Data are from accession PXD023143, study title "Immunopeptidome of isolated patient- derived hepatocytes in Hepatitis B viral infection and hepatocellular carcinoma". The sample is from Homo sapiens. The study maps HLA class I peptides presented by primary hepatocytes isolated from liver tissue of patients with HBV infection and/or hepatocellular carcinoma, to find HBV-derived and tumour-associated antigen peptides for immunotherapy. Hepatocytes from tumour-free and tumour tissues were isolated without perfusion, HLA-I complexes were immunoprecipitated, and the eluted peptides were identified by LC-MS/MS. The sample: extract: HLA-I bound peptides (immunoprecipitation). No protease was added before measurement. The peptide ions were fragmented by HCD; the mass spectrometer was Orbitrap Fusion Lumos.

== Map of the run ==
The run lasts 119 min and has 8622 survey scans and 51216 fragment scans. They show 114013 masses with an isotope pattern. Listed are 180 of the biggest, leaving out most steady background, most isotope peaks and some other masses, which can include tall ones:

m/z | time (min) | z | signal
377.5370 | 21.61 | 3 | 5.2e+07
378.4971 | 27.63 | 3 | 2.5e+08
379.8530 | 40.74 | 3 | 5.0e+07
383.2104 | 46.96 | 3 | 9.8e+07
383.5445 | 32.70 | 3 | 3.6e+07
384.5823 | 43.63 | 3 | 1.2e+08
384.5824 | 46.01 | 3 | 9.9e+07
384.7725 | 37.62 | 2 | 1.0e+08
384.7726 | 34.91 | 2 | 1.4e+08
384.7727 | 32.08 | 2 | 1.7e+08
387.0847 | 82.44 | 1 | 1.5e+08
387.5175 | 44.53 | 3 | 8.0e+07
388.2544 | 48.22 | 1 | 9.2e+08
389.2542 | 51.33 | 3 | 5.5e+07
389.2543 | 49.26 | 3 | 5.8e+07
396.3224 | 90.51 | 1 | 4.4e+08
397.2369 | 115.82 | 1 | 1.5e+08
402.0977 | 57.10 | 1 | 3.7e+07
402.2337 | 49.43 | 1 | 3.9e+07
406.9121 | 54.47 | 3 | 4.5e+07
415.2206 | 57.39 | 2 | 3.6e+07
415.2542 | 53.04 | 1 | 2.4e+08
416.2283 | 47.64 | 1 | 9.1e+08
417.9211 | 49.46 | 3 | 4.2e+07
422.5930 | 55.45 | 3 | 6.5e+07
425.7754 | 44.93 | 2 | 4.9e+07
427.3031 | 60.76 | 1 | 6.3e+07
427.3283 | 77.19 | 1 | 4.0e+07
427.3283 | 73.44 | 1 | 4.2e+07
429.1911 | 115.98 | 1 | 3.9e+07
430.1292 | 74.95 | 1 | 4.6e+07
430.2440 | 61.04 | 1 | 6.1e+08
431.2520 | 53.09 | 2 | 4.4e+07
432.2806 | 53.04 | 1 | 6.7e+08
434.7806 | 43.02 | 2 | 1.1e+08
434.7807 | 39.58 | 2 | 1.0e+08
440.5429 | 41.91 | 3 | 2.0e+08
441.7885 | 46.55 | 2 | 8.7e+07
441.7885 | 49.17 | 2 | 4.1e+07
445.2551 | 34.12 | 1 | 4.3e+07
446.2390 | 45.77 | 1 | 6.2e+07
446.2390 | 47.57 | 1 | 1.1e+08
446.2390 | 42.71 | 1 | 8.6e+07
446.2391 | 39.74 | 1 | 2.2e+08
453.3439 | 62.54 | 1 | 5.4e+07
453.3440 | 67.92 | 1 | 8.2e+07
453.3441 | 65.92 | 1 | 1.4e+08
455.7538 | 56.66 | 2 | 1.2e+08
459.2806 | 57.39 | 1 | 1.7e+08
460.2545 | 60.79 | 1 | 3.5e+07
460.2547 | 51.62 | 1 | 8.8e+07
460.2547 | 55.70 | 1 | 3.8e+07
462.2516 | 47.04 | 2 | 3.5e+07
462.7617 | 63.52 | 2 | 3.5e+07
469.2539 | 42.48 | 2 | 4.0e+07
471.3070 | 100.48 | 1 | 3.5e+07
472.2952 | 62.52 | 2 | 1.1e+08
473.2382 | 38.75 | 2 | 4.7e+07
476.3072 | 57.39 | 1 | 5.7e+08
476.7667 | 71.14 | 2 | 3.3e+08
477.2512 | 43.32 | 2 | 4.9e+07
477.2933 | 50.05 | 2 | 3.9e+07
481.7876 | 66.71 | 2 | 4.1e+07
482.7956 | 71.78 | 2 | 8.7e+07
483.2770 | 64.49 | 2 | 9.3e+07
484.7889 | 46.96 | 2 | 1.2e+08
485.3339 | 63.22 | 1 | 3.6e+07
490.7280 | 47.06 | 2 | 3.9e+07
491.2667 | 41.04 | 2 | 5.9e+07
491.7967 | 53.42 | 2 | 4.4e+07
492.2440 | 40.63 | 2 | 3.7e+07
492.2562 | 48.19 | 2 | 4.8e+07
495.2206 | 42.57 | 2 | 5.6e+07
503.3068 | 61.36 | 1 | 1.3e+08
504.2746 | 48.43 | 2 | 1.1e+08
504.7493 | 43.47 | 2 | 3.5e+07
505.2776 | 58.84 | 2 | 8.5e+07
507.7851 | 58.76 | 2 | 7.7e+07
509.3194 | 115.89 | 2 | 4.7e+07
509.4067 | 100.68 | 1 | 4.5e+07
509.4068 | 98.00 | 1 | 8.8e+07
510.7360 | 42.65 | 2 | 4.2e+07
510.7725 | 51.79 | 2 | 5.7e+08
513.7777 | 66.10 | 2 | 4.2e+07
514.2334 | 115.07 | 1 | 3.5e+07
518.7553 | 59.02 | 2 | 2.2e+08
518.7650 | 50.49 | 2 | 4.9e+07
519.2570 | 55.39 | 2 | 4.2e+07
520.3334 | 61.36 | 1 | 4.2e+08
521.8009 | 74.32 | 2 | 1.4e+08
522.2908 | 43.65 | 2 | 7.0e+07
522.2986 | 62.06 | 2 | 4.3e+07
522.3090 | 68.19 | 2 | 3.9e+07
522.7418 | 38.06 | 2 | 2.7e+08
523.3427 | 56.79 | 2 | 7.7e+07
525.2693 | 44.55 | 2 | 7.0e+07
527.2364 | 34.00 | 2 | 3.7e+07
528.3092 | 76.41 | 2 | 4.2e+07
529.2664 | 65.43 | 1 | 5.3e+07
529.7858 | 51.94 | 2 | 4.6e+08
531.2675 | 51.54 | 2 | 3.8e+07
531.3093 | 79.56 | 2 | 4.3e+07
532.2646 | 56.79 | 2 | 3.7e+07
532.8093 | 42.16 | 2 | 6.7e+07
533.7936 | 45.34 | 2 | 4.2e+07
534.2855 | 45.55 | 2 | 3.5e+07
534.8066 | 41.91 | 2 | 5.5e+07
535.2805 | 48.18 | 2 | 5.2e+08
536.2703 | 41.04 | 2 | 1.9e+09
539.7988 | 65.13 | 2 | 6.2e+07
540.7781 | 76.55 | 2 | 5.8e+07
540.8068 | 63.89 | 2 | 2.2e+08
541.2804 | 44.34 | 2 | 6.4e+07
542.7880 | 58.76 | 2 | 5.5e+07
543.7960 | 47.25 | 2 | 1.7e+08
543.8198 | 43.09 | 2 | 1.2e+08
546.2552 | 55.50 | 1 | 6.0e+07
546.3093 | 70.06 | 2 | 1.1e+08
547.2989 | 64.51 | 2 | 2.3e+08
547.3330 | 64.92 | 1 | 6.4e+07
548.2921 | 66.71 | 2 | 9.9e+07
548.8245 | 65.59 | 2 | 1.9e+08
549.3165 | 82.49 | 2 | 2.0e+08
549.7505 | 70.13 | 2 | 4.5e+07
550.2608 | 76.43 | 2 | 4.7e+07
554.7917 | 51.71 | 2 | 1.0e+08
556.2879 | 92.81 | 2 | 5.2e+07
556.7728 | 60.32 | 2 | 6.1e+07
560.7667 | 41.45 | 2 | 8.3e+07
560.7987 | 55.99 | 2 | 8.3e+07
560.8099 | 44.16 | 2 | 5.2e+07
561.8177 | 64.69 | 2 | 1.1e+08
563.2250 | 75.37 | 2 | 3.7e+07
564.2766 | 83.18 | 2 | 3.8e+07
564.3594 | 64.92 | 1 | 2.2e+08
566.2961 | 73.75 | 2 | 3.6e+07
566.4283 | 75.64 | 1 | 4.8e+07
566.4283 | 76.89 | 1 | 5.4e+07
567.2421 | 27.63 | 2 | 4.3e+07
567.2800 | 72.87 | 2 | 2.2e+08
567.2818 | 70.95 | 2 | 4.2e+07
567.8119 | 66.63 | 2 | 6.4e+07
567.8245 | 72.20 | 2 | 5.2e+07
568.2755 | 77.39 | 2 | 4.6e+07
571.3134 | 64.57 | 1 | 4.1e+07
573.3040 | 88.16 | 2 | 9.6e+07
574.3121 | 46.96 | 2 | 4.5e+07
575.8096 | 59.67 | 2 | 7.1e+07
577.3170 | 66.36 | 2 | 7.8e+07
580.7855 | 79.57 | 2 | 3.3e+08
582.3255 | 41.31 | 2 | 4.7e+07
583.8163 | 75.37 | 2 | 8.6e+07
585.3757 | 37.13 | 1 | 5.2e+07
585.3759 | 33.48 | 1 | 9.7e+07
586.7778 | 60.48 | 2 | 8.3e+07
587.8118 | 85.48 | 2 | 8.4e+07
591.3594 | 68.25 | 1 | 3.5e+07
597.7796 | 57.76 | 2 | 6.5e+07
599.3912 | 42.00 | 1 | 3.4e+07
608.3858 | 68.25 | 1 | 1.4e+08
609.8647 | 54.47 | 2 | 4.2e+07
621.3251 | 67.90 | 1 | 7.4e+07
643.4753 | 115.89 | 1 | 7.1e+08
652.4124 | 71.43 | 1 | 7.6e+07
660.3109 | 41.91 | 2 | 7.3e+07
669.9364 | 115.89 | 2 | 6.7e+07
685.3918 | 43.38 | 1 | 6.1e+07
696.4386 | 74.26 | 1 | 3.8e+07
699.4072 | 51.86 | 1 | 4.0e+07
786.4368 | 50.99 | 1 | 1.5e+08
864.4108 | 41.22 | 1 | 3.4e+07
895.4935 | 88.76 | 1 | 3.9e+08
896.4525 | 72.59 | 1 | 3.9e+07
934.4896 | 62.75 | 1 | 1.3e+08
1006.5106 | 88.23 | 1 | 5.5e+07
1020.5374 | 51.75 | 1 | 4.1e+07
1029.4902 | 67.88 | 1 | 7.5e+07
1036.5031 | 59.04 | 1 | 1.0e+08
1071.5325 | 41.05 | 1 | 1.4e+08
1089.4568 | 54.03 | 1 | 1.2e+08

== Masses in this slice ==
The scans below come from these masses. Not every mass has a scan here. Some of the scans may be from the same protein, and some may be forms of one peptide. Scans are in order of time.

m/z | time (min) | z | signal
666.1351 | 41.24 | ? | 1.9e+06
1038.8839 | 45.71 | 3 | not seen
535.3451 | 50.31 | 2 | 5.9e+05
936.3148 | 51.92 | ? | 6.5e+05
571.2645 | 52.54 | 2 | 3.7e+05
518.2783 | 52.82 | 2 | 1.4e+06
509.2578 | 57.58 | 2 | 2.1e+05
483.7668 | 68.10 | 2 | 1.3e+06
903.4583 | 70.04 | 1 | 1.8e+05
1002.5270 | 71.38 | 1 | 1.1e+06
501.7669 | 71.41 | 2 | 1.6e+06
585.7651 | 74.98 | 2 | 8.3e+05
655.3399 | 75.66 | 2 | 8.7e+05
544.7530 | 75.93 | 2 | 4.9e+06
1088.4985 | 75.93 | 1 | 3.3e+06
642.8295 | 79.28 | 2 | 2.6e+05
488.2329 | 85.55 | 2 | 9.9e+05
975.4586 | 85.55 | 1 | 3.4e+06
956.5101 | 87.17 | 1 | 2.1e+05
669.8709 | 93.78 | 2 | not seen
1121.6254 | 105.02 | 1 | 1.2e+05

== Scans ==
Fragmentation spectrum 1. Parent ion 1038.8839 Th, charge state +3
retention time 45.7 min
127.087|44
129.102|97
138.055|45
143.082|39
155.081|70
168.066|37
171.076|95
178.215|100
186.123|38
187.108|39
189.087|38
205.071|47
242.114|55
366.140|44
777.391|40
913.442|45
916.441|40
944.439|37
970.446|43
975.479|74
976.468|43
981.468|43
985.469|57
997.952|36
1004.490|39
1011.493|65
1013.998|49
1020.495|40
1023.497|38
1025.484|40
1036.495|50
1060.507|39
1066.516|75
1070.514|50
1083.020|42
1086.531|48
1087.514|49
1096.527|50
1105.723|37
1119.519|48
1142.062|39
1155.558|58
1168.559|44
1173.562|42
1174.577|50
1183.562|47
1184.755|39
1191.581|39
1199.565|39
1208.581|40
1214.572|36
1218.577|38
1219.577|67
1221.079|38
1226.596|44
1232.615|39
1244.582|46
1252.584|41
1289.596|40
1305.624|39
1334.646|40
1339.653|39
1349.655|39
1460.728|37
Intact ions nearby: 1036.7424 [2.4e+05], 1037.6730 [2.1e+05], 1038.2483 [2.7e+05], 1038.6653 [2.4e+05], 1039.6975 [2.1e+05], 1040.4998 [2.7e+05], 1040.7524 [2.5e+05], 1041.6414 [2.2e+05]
Peak labels: none made
Best candidate: no peptide assigned

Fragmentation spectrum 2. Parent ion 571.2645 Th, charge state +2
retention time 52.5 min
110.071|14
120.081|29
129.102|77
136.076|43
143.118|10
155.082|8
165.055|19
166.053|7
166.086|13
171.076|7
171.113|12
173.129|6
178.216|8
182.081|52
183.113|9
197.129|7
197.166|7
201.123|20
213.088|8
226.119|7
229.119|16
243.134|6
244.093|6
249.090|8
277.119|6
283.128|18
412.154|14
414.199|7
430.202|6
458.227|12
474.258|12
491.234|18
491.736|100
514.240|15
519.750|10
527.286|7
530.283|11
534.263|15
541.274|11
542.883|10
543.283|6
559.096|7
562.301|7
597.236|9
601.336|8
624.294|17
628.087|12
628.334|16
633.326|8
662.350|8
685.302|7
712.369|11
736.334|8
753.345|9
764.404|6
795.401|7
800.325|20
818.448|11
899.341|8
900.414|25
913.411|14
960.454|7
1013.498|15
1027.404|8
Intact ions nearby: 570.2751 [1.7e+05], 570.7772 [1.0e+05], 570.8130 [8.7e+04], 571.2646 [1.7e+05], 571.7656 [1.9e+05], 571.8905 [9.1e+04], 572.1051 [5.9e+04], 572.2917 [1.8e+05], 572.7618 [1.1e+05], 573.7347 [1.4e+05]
Peak labels: y1 (182.08); y2 (283.13); b2 (171.11); b5 (527.29); b7 (712.37); b9 (960.45); y3-18 (412.15); y5-18 (597.24); b8-64 (795.40); a2 (143.12); immonium Y (136.08)
Best candidate: IGIDQGQM[Oxidation]TY
Estimated confidence: 0.90
Source protein: Prickle-like protein 2 (PRICKLE2, Q7Z3G6)

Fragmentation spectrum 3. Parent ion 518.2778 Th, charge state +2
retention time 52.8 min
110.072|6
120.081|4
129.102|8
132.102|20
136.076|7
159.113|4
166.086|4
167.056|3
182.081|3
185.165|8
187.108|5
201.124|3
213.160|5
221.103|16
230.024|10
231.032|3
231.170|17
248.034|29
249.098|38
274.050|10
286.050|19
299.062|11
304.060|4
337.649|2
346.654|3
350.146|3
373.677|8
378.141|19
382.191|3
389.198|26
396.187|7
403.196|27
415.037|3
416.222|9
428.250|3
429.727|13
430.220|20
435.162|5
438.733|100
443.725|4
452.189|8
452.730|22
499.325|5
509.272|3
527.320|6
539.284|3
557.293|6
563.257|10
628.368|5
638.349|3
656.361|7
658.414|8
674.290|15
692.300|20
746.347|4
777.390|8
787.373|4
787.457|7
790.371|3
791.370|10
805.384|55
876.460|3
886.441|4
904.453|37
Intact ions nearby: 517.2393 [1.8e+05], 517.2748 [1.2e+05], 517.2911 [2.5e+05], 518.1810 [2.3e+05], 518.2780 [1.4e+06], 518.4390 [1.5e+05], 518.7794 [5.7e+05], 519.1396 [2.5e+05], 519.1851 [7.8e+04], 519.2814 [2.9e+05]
Peak labels: y1 (132.10); y2 (231.17); y6 (658.41); y7 (787.46); b2 (249.10); b3 (378.14); b4 (435.16); b5 (563.26); b6 (692.30); b6(2+) (346.65); b7 (805.38); b7(2+) (403.20); b8 (904.45); b8(2+) (452.73); y2-18 (213.16); b6-18 (674.29); b6-18(2+) (337.65); b7-18 (787.37); b8-18 (886.44); b8-18(2+) (443.73); a2 (221.10); a3 (350.15); a7 (777.39); a8 (876.46); prec-18(2+) (509.27); int(GKEL) (428.25); immonium H (110.07)
Best candidate: [Gln->pyro-Glu]-QHEGKELVI
Estimated confidence: 0.99
Source protein: Exocyst complex component 6B (EXOC6B, Q9Y2D4)

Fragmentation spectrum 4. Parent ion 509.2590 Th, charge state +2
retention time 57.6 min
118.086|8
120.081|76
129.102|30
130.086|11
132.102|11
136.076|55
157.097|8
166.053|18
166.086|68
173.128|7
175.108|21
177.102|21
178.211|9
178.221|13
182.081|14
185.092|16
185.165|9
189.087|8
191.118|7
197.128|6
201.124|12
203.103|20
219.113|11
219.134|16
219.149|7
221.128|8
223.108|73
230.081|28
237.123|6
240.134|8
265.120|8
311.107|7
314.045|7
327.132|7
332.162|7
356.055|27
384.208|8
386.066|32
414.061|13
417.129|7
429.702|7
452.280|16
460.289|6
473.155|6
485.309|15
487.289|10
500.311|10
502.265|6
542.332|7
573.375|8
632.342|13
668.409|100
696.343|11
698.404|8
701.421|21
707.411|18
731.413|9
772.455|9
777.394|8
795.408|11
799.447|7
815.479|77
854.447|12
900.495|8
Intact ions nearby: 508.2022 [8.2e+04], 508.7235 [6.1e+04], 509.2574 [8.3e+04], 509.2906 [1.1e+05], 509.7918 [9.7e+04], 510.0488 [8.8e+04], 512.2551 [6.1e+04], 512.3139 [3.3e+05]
Peak labels: y1 (166.09); y2 (223.11); y7 (707.41); y8 (854.45); b2 (311.11); b6 (696.34); b7 (795.41); b6-64 (632.34); b7-64 (731.41); b7-18 (777.39); immonium F (120.08); immonium Y (136.08)
Best candidate: YM[Oxidation]KSLGVGF
Estimated confidence: 0.80
Source protein: Fatty acid-binding protein, heart (FABP3, P05413), if the peptide is right

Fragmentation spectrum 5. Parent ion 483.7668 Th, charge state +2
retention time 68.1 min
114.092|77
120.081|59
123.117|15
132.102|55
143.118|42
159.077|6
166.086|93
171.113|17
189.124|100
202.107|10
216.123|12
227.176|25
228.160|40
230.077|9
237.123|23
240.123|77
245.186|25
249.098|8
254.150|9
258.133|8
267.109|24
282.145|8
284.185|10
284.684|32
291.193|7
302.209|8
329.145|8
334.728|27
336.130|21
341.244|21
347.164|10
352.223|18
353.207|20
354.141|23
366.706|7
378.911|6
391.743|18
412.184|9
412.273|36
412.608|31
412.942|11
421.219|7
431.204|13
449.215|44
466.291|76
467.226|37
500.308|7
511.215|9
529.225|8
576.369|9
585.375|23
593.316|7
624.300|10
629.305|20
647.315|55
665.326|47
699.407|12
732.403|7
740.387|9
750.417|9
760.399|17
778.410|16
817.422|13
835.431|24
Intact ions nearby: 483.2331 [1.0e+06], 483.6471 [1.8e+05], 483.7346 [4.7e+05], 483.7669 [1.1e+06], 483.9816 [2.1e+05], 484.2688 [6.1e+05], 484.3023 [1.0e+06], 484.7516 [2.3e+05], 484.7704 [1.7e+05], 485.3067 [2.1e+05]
Peak labels: y1 (132.10); y2 (189.12); y3 (302.21); y5 (500.31); b2 (267.11); b3 (354.14); b4 (467.23); b6 (665.33); b7 (778.41); b8 (835.43); y1-18 (114.09); y2-18 (171.11); b2-18 (249.10); b3-18 (336.13); b4-18 (449.22); b6-18 (647.32); b7-18 (760.40); b8-18 (817.42); a7 (750.42)
Best candidate: EHSLPTLGL
Estimated confidence: 0.99
Source protein: Endothelin-converting enzyme 1 (ECE1, P42892)

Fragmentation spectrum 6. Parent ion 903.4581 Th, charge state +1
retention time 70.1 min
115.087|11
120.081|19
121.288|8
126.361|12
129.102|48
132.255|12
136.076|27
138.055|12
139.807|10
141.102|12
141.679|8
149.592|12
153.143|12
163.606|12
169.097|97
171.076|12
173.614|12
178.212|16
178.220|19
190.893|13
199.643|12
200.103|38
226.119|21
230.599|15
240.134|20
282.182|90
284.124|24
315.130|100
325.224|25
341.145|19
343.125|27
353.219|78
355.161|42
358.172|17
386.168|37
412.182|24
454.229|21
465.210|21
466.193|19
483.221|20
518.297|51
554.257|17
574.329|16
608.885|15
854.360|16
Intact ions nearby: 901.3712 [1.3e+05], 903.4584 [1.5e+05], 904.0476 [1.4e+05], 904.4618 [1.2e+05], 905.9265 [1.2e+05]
Peak labels: y5 (518.30); b2 (200.10); b3 (315.13); b4 (386.17); b5 (483.22); b6 (554.26); b5-18 (465.21); b5-17 (466.19); a4 (358.17); int(APA) (240.13); int(PAI) (282.18); int(DAP) (284.12); int(APAI) (353.22); int(DAPA) (355.16); int(QDAP) (412.18); immonium F (120.08)
Best candidate: AQDAPAIAF
Estimated confidence: 0.99
Source protein: Dipeptidyl peptidase 2 (DPP7, Q9UHL4)

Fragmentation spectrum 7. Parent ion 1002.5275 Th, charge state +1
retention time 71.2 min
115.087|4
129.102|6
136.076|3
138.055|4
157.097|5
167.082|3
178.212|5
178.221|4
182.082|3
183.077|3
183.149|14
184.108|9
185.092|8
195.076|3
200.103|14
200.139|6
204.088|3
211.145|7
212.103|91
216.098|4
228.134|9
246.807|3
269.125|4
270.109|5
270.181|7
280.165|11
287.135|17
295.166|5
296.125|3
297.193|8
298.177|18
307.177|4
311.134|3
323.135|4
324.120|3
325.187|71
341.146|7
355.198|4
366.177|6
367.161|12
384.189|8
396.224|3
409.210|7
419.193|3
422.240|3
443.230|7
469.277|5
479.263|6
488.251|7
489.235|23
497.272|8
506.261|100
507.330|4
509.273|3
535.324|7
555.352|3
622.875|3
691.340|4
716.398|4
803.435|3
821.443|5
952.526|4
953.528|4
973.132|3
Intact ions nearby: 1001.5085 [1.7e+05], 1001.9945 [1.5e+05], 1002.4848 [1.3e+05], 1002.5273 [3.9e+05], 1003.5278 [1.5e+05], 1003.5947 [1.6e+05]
Peak labels: y1 (182.08); y2 (295.17); y3 (409.21); y4 (506.26); y6 (716.40); y7 (803.44); b2 (200.10); b3 (287.14); b4 (384.19); b5 (497.27); b8 (821.44); y4-18 (488.25); y4-17 (489.24); b4-18 (366.18); b4-17 (367.16); b5-18 (479.26); b7-17 (691.34); a5 (469.28); int(SPI-18) (280.17); int(SPI) (298.18); int(IPN) (325.19); int(PIPN) (422.24); int(PIPNL) (535.32); immonium Y (136.08)
Best candidate: AQSPIPNLY
Estimated confidence: 0.99
Source protein: All-trans-retinol 13,14-reductase (RETSAT, Q6NUM9)

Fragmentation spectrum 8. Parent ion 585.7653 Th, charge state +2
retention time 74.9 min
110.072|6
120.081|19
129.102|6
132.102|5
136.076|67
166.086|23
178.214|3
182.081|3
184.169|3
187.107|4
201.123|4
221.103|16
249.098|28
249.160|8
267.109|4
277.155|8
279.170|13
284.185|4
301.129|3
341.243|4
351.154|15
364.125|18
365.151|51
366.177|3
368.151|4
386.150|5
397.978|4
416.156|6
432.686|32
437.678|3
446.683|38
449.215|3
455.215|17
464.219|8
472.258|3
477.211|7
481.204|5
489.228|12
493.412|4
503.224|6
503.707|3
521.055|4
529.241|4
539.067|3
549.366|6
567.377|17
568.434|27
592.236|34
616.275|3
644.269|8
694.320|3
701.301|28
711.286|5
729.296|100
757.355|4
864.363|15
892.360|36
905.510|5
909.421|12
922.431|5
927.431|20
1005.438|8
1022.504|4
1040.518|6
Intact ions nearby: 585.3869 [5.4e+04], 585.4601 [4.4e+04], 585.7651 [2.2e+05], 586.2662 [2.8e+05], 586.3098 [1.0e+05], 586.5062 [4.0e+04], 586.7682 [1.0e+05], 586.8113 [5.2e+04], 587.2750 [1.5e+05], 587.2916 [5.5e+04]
Peak labels: y1 (166.09); y2 (279.17); y5 (694.32); y7 (922.43); b2 (249.10); b3 (364.13); b4 (477.21); b5 (592.24); b6 (729.30); b6(2+) (365.15); b7 (892.36); b7(2+) (446.68); b8 (1005.44); b8(2+) (503.22); b6-18 (711.29); b7-18(2+) (437.68); a2 (221.10); a4 (449.22); a6 (701.30); a7 (864.36); int(YL-28) (249.16); int(YL) (277.16); int(HY) (301.13); int(HDL) (366.18); int(DHY) (416.16); int(HDLD) (481.20); int(LDHY) (529.24); immonium H (110.07); immonium F (120.08); immonium Y (136.08)
Best candidate: [Gln->pyro-Glu]-QHDLDHYLF
Estimated confidence: 0.99
Source protein: G-protein coupled receptor 65 (GPR65, Q8IYL9)

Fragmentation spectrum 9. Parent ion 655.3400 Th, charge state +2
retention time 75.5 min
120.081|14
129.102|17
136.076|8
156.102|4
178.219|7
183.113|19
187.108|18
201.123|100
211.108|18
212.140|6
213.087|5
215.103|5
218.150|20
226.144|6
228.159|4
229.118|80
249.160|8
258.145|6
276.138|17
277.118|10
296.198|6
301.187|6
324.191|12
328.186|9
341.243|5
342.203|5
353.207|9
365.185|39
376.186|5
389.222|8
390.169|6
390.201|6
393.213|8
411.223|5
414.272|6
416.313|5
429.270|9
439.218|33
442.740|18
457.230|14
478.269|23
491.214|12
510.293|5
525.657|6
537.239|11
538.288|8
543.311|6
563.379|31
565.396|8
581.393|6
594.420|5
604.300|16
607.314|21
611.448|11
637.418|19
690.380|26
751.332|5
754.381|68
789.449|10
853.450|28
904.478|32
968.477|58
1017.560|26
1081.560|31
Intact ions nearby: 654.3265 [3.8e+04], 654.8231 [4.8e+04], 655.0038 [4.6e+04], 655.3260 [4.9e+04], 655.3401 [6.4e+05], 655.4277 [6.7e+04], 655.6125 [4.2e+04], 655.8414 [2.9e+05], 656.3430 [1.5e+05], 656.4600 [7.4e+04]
Peak labels: y2 (218.15); y3 (365.19); y4 (478.27); y5 (607.31); y6 (754.38); y7 (853.45); y8 (968.48); y9 (1081.56); b2 (229.12); b3 (342.20); b4 (457.23); y3-64 (301.19); y4-64 (414.27); y5-64 (543.31); y6-64 (690.38); y7-64 (789.45); y8-64 (904.48); y9-64 (1017.56); b2-18 (211.11); b3-18 (324.19); b4-18 (439.22); b5-18 (538.29); a2 (201.12); int(DV-28) (187.11); int(DV) (215.10); int(M[Oxidation]K) (276.14); int(FE) (277.12); int(VID) (328.19); int(VFE) (376.19); int(IM[Oxidation]K) (389.22); int(EIM[Oxidation]) (390.17); int(FEI) (390.20); int(DVFE) (491.21); int(FEIM[Oxidation]) (537.24); immonium F (120.08)
Best candidate: EVIDVFEIM[Oxidation]KA
Estimated confidence: 0.99
Source protein: Mitochondrial ribonuclease P catalytic subunit (PRORP, O15091)

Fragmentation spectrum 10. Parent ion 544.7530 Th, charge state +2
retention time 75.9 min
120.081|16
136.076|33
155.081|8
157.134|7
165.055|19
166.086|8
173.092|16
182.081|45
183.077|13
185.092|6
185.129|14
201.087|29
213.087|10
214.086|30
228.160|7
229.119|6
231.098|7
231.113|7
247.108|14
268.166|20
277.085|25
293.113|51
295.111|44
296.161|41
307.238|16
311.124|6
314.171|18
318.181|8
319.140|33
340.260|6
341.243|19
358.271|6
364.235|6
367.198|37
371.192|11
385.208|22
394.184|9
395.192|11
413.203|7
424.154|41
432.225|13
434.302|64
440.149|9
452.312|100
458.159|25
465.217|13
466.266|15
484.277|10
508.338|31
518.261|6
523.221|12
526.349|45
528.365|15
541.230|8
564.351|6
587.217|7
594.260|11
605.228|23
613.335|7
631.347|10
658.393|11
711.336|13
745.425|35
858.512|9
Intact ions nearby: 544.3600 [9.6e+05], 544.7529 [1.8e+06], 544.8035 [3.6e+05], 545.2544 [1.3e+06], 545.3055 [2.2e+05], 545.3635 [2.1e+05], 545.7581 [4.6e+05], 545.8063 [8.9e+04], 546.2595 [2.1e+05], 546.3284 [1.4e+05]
Peak labels: y1 (182.08); y2 (311.12); y3 (458.16); y4 (605.23); b2 (201.09); b3 (314.17); b4 (385.21); b5 (484.28); b6 (631.35); y2-18 (293.11); y3-18 (440.15); y4-64 (541.23); y4-18 (587.22); y6-64 (711.34); b2-18 (183.08); b3-18 (296.16); b4-18 (367.20); b5-18 (466.27); b6-18 (613.34); a2 (173.09); int(AVF) (318.18); int(FM[Oxidation]E) (424.15); int(AVFM[Oxidation]) (465.22); int(VFM[Oxidation]E) (523.22); immonium F (120.08); immonium Y (136.08)
Best candidate: EAIAVFM[Oxidation]EY
Estimated confidence: 0.99
Source protein: Guanylate-binding protein 7 (GBP7, Q8N8V2)

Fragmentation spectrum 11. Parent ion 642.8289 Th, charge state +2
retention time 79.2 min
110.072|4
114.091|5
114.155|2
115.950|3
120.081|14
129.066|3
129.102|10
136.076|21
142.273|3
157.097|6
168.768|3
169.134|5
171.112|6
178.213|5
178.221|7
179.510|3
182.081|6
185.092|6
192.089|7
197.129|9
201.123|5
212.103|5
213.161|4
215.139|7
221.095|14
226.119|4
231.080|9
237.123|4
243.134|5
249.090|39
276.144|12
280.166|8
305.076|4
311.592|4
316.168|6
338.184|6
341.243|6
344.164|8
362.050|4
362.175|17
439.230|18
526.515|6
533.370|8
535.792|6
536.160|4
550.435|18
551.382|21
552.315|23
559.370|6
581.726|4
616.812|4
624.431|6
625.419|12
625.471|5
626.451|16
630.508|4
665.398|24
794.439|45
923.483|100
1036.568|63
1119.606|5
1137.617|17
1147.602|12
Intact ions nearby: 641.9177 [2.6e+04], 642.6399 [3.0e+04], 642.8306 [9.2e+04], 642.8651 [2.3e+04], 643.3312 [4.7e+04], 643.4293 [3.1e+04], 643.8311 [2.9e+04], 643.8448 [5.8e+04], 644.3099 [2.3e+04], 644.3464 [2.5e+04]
Peak labels: y1 (182.08); y2 (338.18); y3 (439.23); y4 (552.32); y5 (665.40); y6 (794.44); y7 (923.48); y8 (1036.57); y9 (1137.62); b2 (249.09); b3 (362.18); y9-18 (1119.61); b2-64 (185.09); b2-18 (231.08); b3-18 (344.16); a2 (221.10); int(TI-18) (197.13); int(TI) (215.14); int(IE) (243.13); immonium Y (136.08)
Best candidate: M[Oxidation]TIEELLTRY
Estimated confidence: 0.99
Source protein: Protein phosphatase 1G (PPM1G, O15355)

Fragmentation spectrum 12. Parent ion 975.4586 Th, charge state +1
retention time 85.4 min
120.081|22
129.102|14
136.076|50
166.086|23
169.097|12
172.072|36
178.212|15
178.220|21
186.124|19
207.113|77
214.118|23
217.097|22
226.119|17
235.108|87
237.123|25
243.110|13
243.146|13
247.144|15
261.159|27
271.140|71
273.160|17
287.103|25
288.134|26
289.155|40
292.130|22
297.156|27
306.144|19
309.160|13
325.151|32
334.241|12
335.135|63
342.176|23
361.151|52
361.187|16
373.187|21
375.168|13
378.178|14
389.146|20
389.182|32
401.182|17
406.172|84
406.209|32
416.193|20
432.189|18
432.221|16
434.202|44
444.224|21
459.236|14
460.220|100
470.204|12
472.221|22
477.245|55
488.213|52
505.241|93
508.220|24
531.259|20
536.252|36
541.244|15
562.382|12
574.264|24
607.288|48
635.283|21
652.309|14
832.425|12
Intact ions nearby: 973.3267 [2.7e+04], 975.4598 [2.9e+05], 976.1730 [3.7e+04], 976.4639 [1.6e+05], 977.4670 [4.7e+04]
Peak labels: y1 (166.09); y2 (237.12); b2 (235.11); b3 (292.13); b4 (406.17); b5 (505.24); b6 (652.31); y3-18 (306.14); b4-17 (389.15); b5-17 (488.21); b6-17 (635.28); a2 (207.11); a4 (378.18); a5 (477.25); int(GNV) (271.14); int(YGN) (335.14); int(NVF) (361.19); int(YGNV) (434.20); immonium F (120.08); immonium Y (136.08)
Best candidate: AYGNVFSAF
Estimated confidence: 0.99
Source protein: WD repeat-containing protein 36 (WDR36, Q8NI36)

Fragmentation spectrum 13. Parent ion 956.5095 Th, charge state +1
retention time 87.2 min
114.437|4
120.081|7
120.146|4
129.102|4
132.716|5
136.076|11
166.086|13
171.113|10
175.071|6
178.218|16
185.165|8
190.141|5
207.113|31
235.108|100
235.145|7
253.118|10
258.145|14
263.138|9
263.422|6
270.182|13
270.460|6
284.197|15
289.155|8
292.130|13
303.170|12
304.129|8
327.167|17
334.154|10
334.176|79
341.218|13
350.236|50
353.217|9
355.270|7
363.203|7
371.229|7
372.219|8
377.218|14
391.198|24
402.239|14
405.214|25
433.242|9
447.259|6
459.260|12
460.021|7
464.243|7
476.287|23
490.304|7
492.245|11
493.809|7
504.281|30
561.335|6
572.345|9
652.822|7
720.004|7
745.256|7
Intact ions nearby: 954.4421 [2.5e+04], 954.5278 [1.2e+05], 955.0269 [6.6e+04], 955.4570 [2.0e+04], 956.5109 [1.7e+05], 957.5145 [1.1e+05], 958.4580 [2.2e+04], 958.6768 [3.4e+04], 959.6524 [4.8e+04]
Peak labels: y1 (166.09); y2 (253.12); b2 (235.11); b3 (334.18); b4 (447.26); b5 (504.28); y5-18 (492.25); a2 (207.11); a5 (476.29); int(GLS) (258.15); int(VIG) (270.18); int(IGL) (284.20); int(IGLS) (371.23); int(YVIG) (433.24); immonium F (120.08); immonium Y (136.08)
Best candidate: AYVIGLSSF
Estimated confidence: 0.99
Source protein: Spatacsin (SPG11, Q96JI7)

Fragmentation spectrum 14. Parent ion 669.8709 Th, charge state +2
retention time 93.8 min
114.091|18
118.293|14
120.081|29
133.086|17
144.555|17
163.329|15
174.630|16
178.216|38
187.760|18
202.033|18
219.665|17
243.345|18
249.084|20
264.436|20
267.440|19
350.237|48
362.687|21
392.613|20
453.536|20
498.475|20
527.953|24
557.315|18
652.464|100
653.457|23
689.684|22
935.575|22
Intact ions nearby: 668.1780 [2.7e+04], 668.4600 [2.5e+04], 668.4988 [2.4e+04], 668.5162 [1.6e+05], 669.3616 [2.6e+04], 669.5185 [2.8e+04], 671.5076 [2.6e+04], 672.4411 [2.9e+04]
Peak labels: none made
Best candidate: unidentified

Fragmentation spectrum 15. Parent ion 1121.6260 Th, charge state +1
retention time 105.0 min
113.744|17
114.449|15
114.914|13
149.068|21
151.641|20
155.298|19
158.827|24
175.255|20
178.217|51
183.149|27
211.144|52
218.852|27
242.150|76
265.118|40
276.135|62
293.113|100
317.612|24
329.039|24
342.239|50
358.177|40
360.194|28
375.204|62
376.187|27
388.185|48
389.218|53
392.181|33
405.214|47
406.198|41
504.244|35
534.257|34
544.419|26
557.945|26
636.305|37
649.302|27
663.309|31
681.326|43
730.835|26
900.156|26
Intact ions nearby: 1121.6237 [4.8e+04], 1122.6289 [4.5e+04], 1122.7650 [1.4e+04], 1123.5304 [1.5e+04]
Peak labels: y3 (342.24); b2 (293.11); b3 (406.20); b4 (534.26); b5 (681.33); b5-18 (663.31); a2 (265.12); int(QFV) (375.20); int(IQF) (389.22); int(YIQ) (405.21)
Best candidate: EYIQFVPLL
Estimated confidence: 0.99
Source protein: Gem-associated protein 4 (GEMIN4, P57678)

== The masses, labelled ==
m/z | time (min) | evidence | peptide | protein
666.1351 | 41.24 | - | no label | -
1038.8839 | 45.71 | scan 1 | no label | -
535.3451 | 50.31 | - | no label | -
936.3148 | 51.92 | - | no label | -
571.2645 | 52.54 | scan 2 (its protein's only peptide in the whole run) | IGIDQGQM[Oxidation]TY | PRICKLE2 (rests on one peptide)
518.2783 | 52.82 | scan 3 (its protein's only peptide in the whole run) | [Gln->pyro-Glu]-QHEGKELVI | EXOC6B (rests on one peptide)
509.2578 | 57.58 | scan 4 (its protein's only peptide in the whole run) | YM[Oxidation]KSLGVGF (uncertain) | FABP3, if the peptide is right (rests on one peptide)
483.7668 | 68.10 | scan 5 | EHSLPTLGL | ECE1
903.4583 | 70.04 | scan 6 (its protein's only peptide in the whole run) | AQDAPAIAF | DPP7 (rests on one peptide)
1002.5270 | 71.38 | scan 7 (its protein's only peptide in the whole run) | AQSPIPNLY | RETSAT (rests on one peptide)
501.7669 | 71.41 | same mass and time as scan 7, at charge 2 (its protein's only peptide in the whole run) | AQSPIPNLY | RETSAT (rests on one peptide)
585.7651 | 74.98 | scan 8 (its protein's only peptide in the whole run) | [Gln->pyro-Glu]-QHDLDHYLF | GPR65 (rests on one peptide)
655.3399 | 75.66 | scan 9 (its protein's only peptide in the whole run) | EVIDVFEIM[Oxidation]KA | PRORP (rests on one peptide)
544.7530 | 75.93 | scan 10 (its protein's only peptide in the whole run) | EAIAVFM[Oxidation]EY | GBP7 (rests on one peptide)
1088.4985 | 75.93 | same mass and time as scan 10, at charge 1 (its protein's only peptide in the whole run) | EAIAVFM[Oxidation]EY | GBP7 (rests on one peptide)
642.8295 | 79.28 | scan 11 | M[Oxidation]TIEELLTRY | PPM1G
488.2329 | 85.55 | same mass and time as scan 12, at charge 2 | AYGNVFSAF | WDR36
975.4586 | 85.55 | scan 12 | AYGNVFSAF | WDR36
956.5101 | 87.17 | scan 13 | AYVIGLSSF | SPG11
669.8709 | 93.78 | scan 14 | no label | -
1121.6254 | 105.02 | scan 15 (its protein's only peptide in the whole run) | EYIQFVPLL | GEMIN4 (rests on one peptide)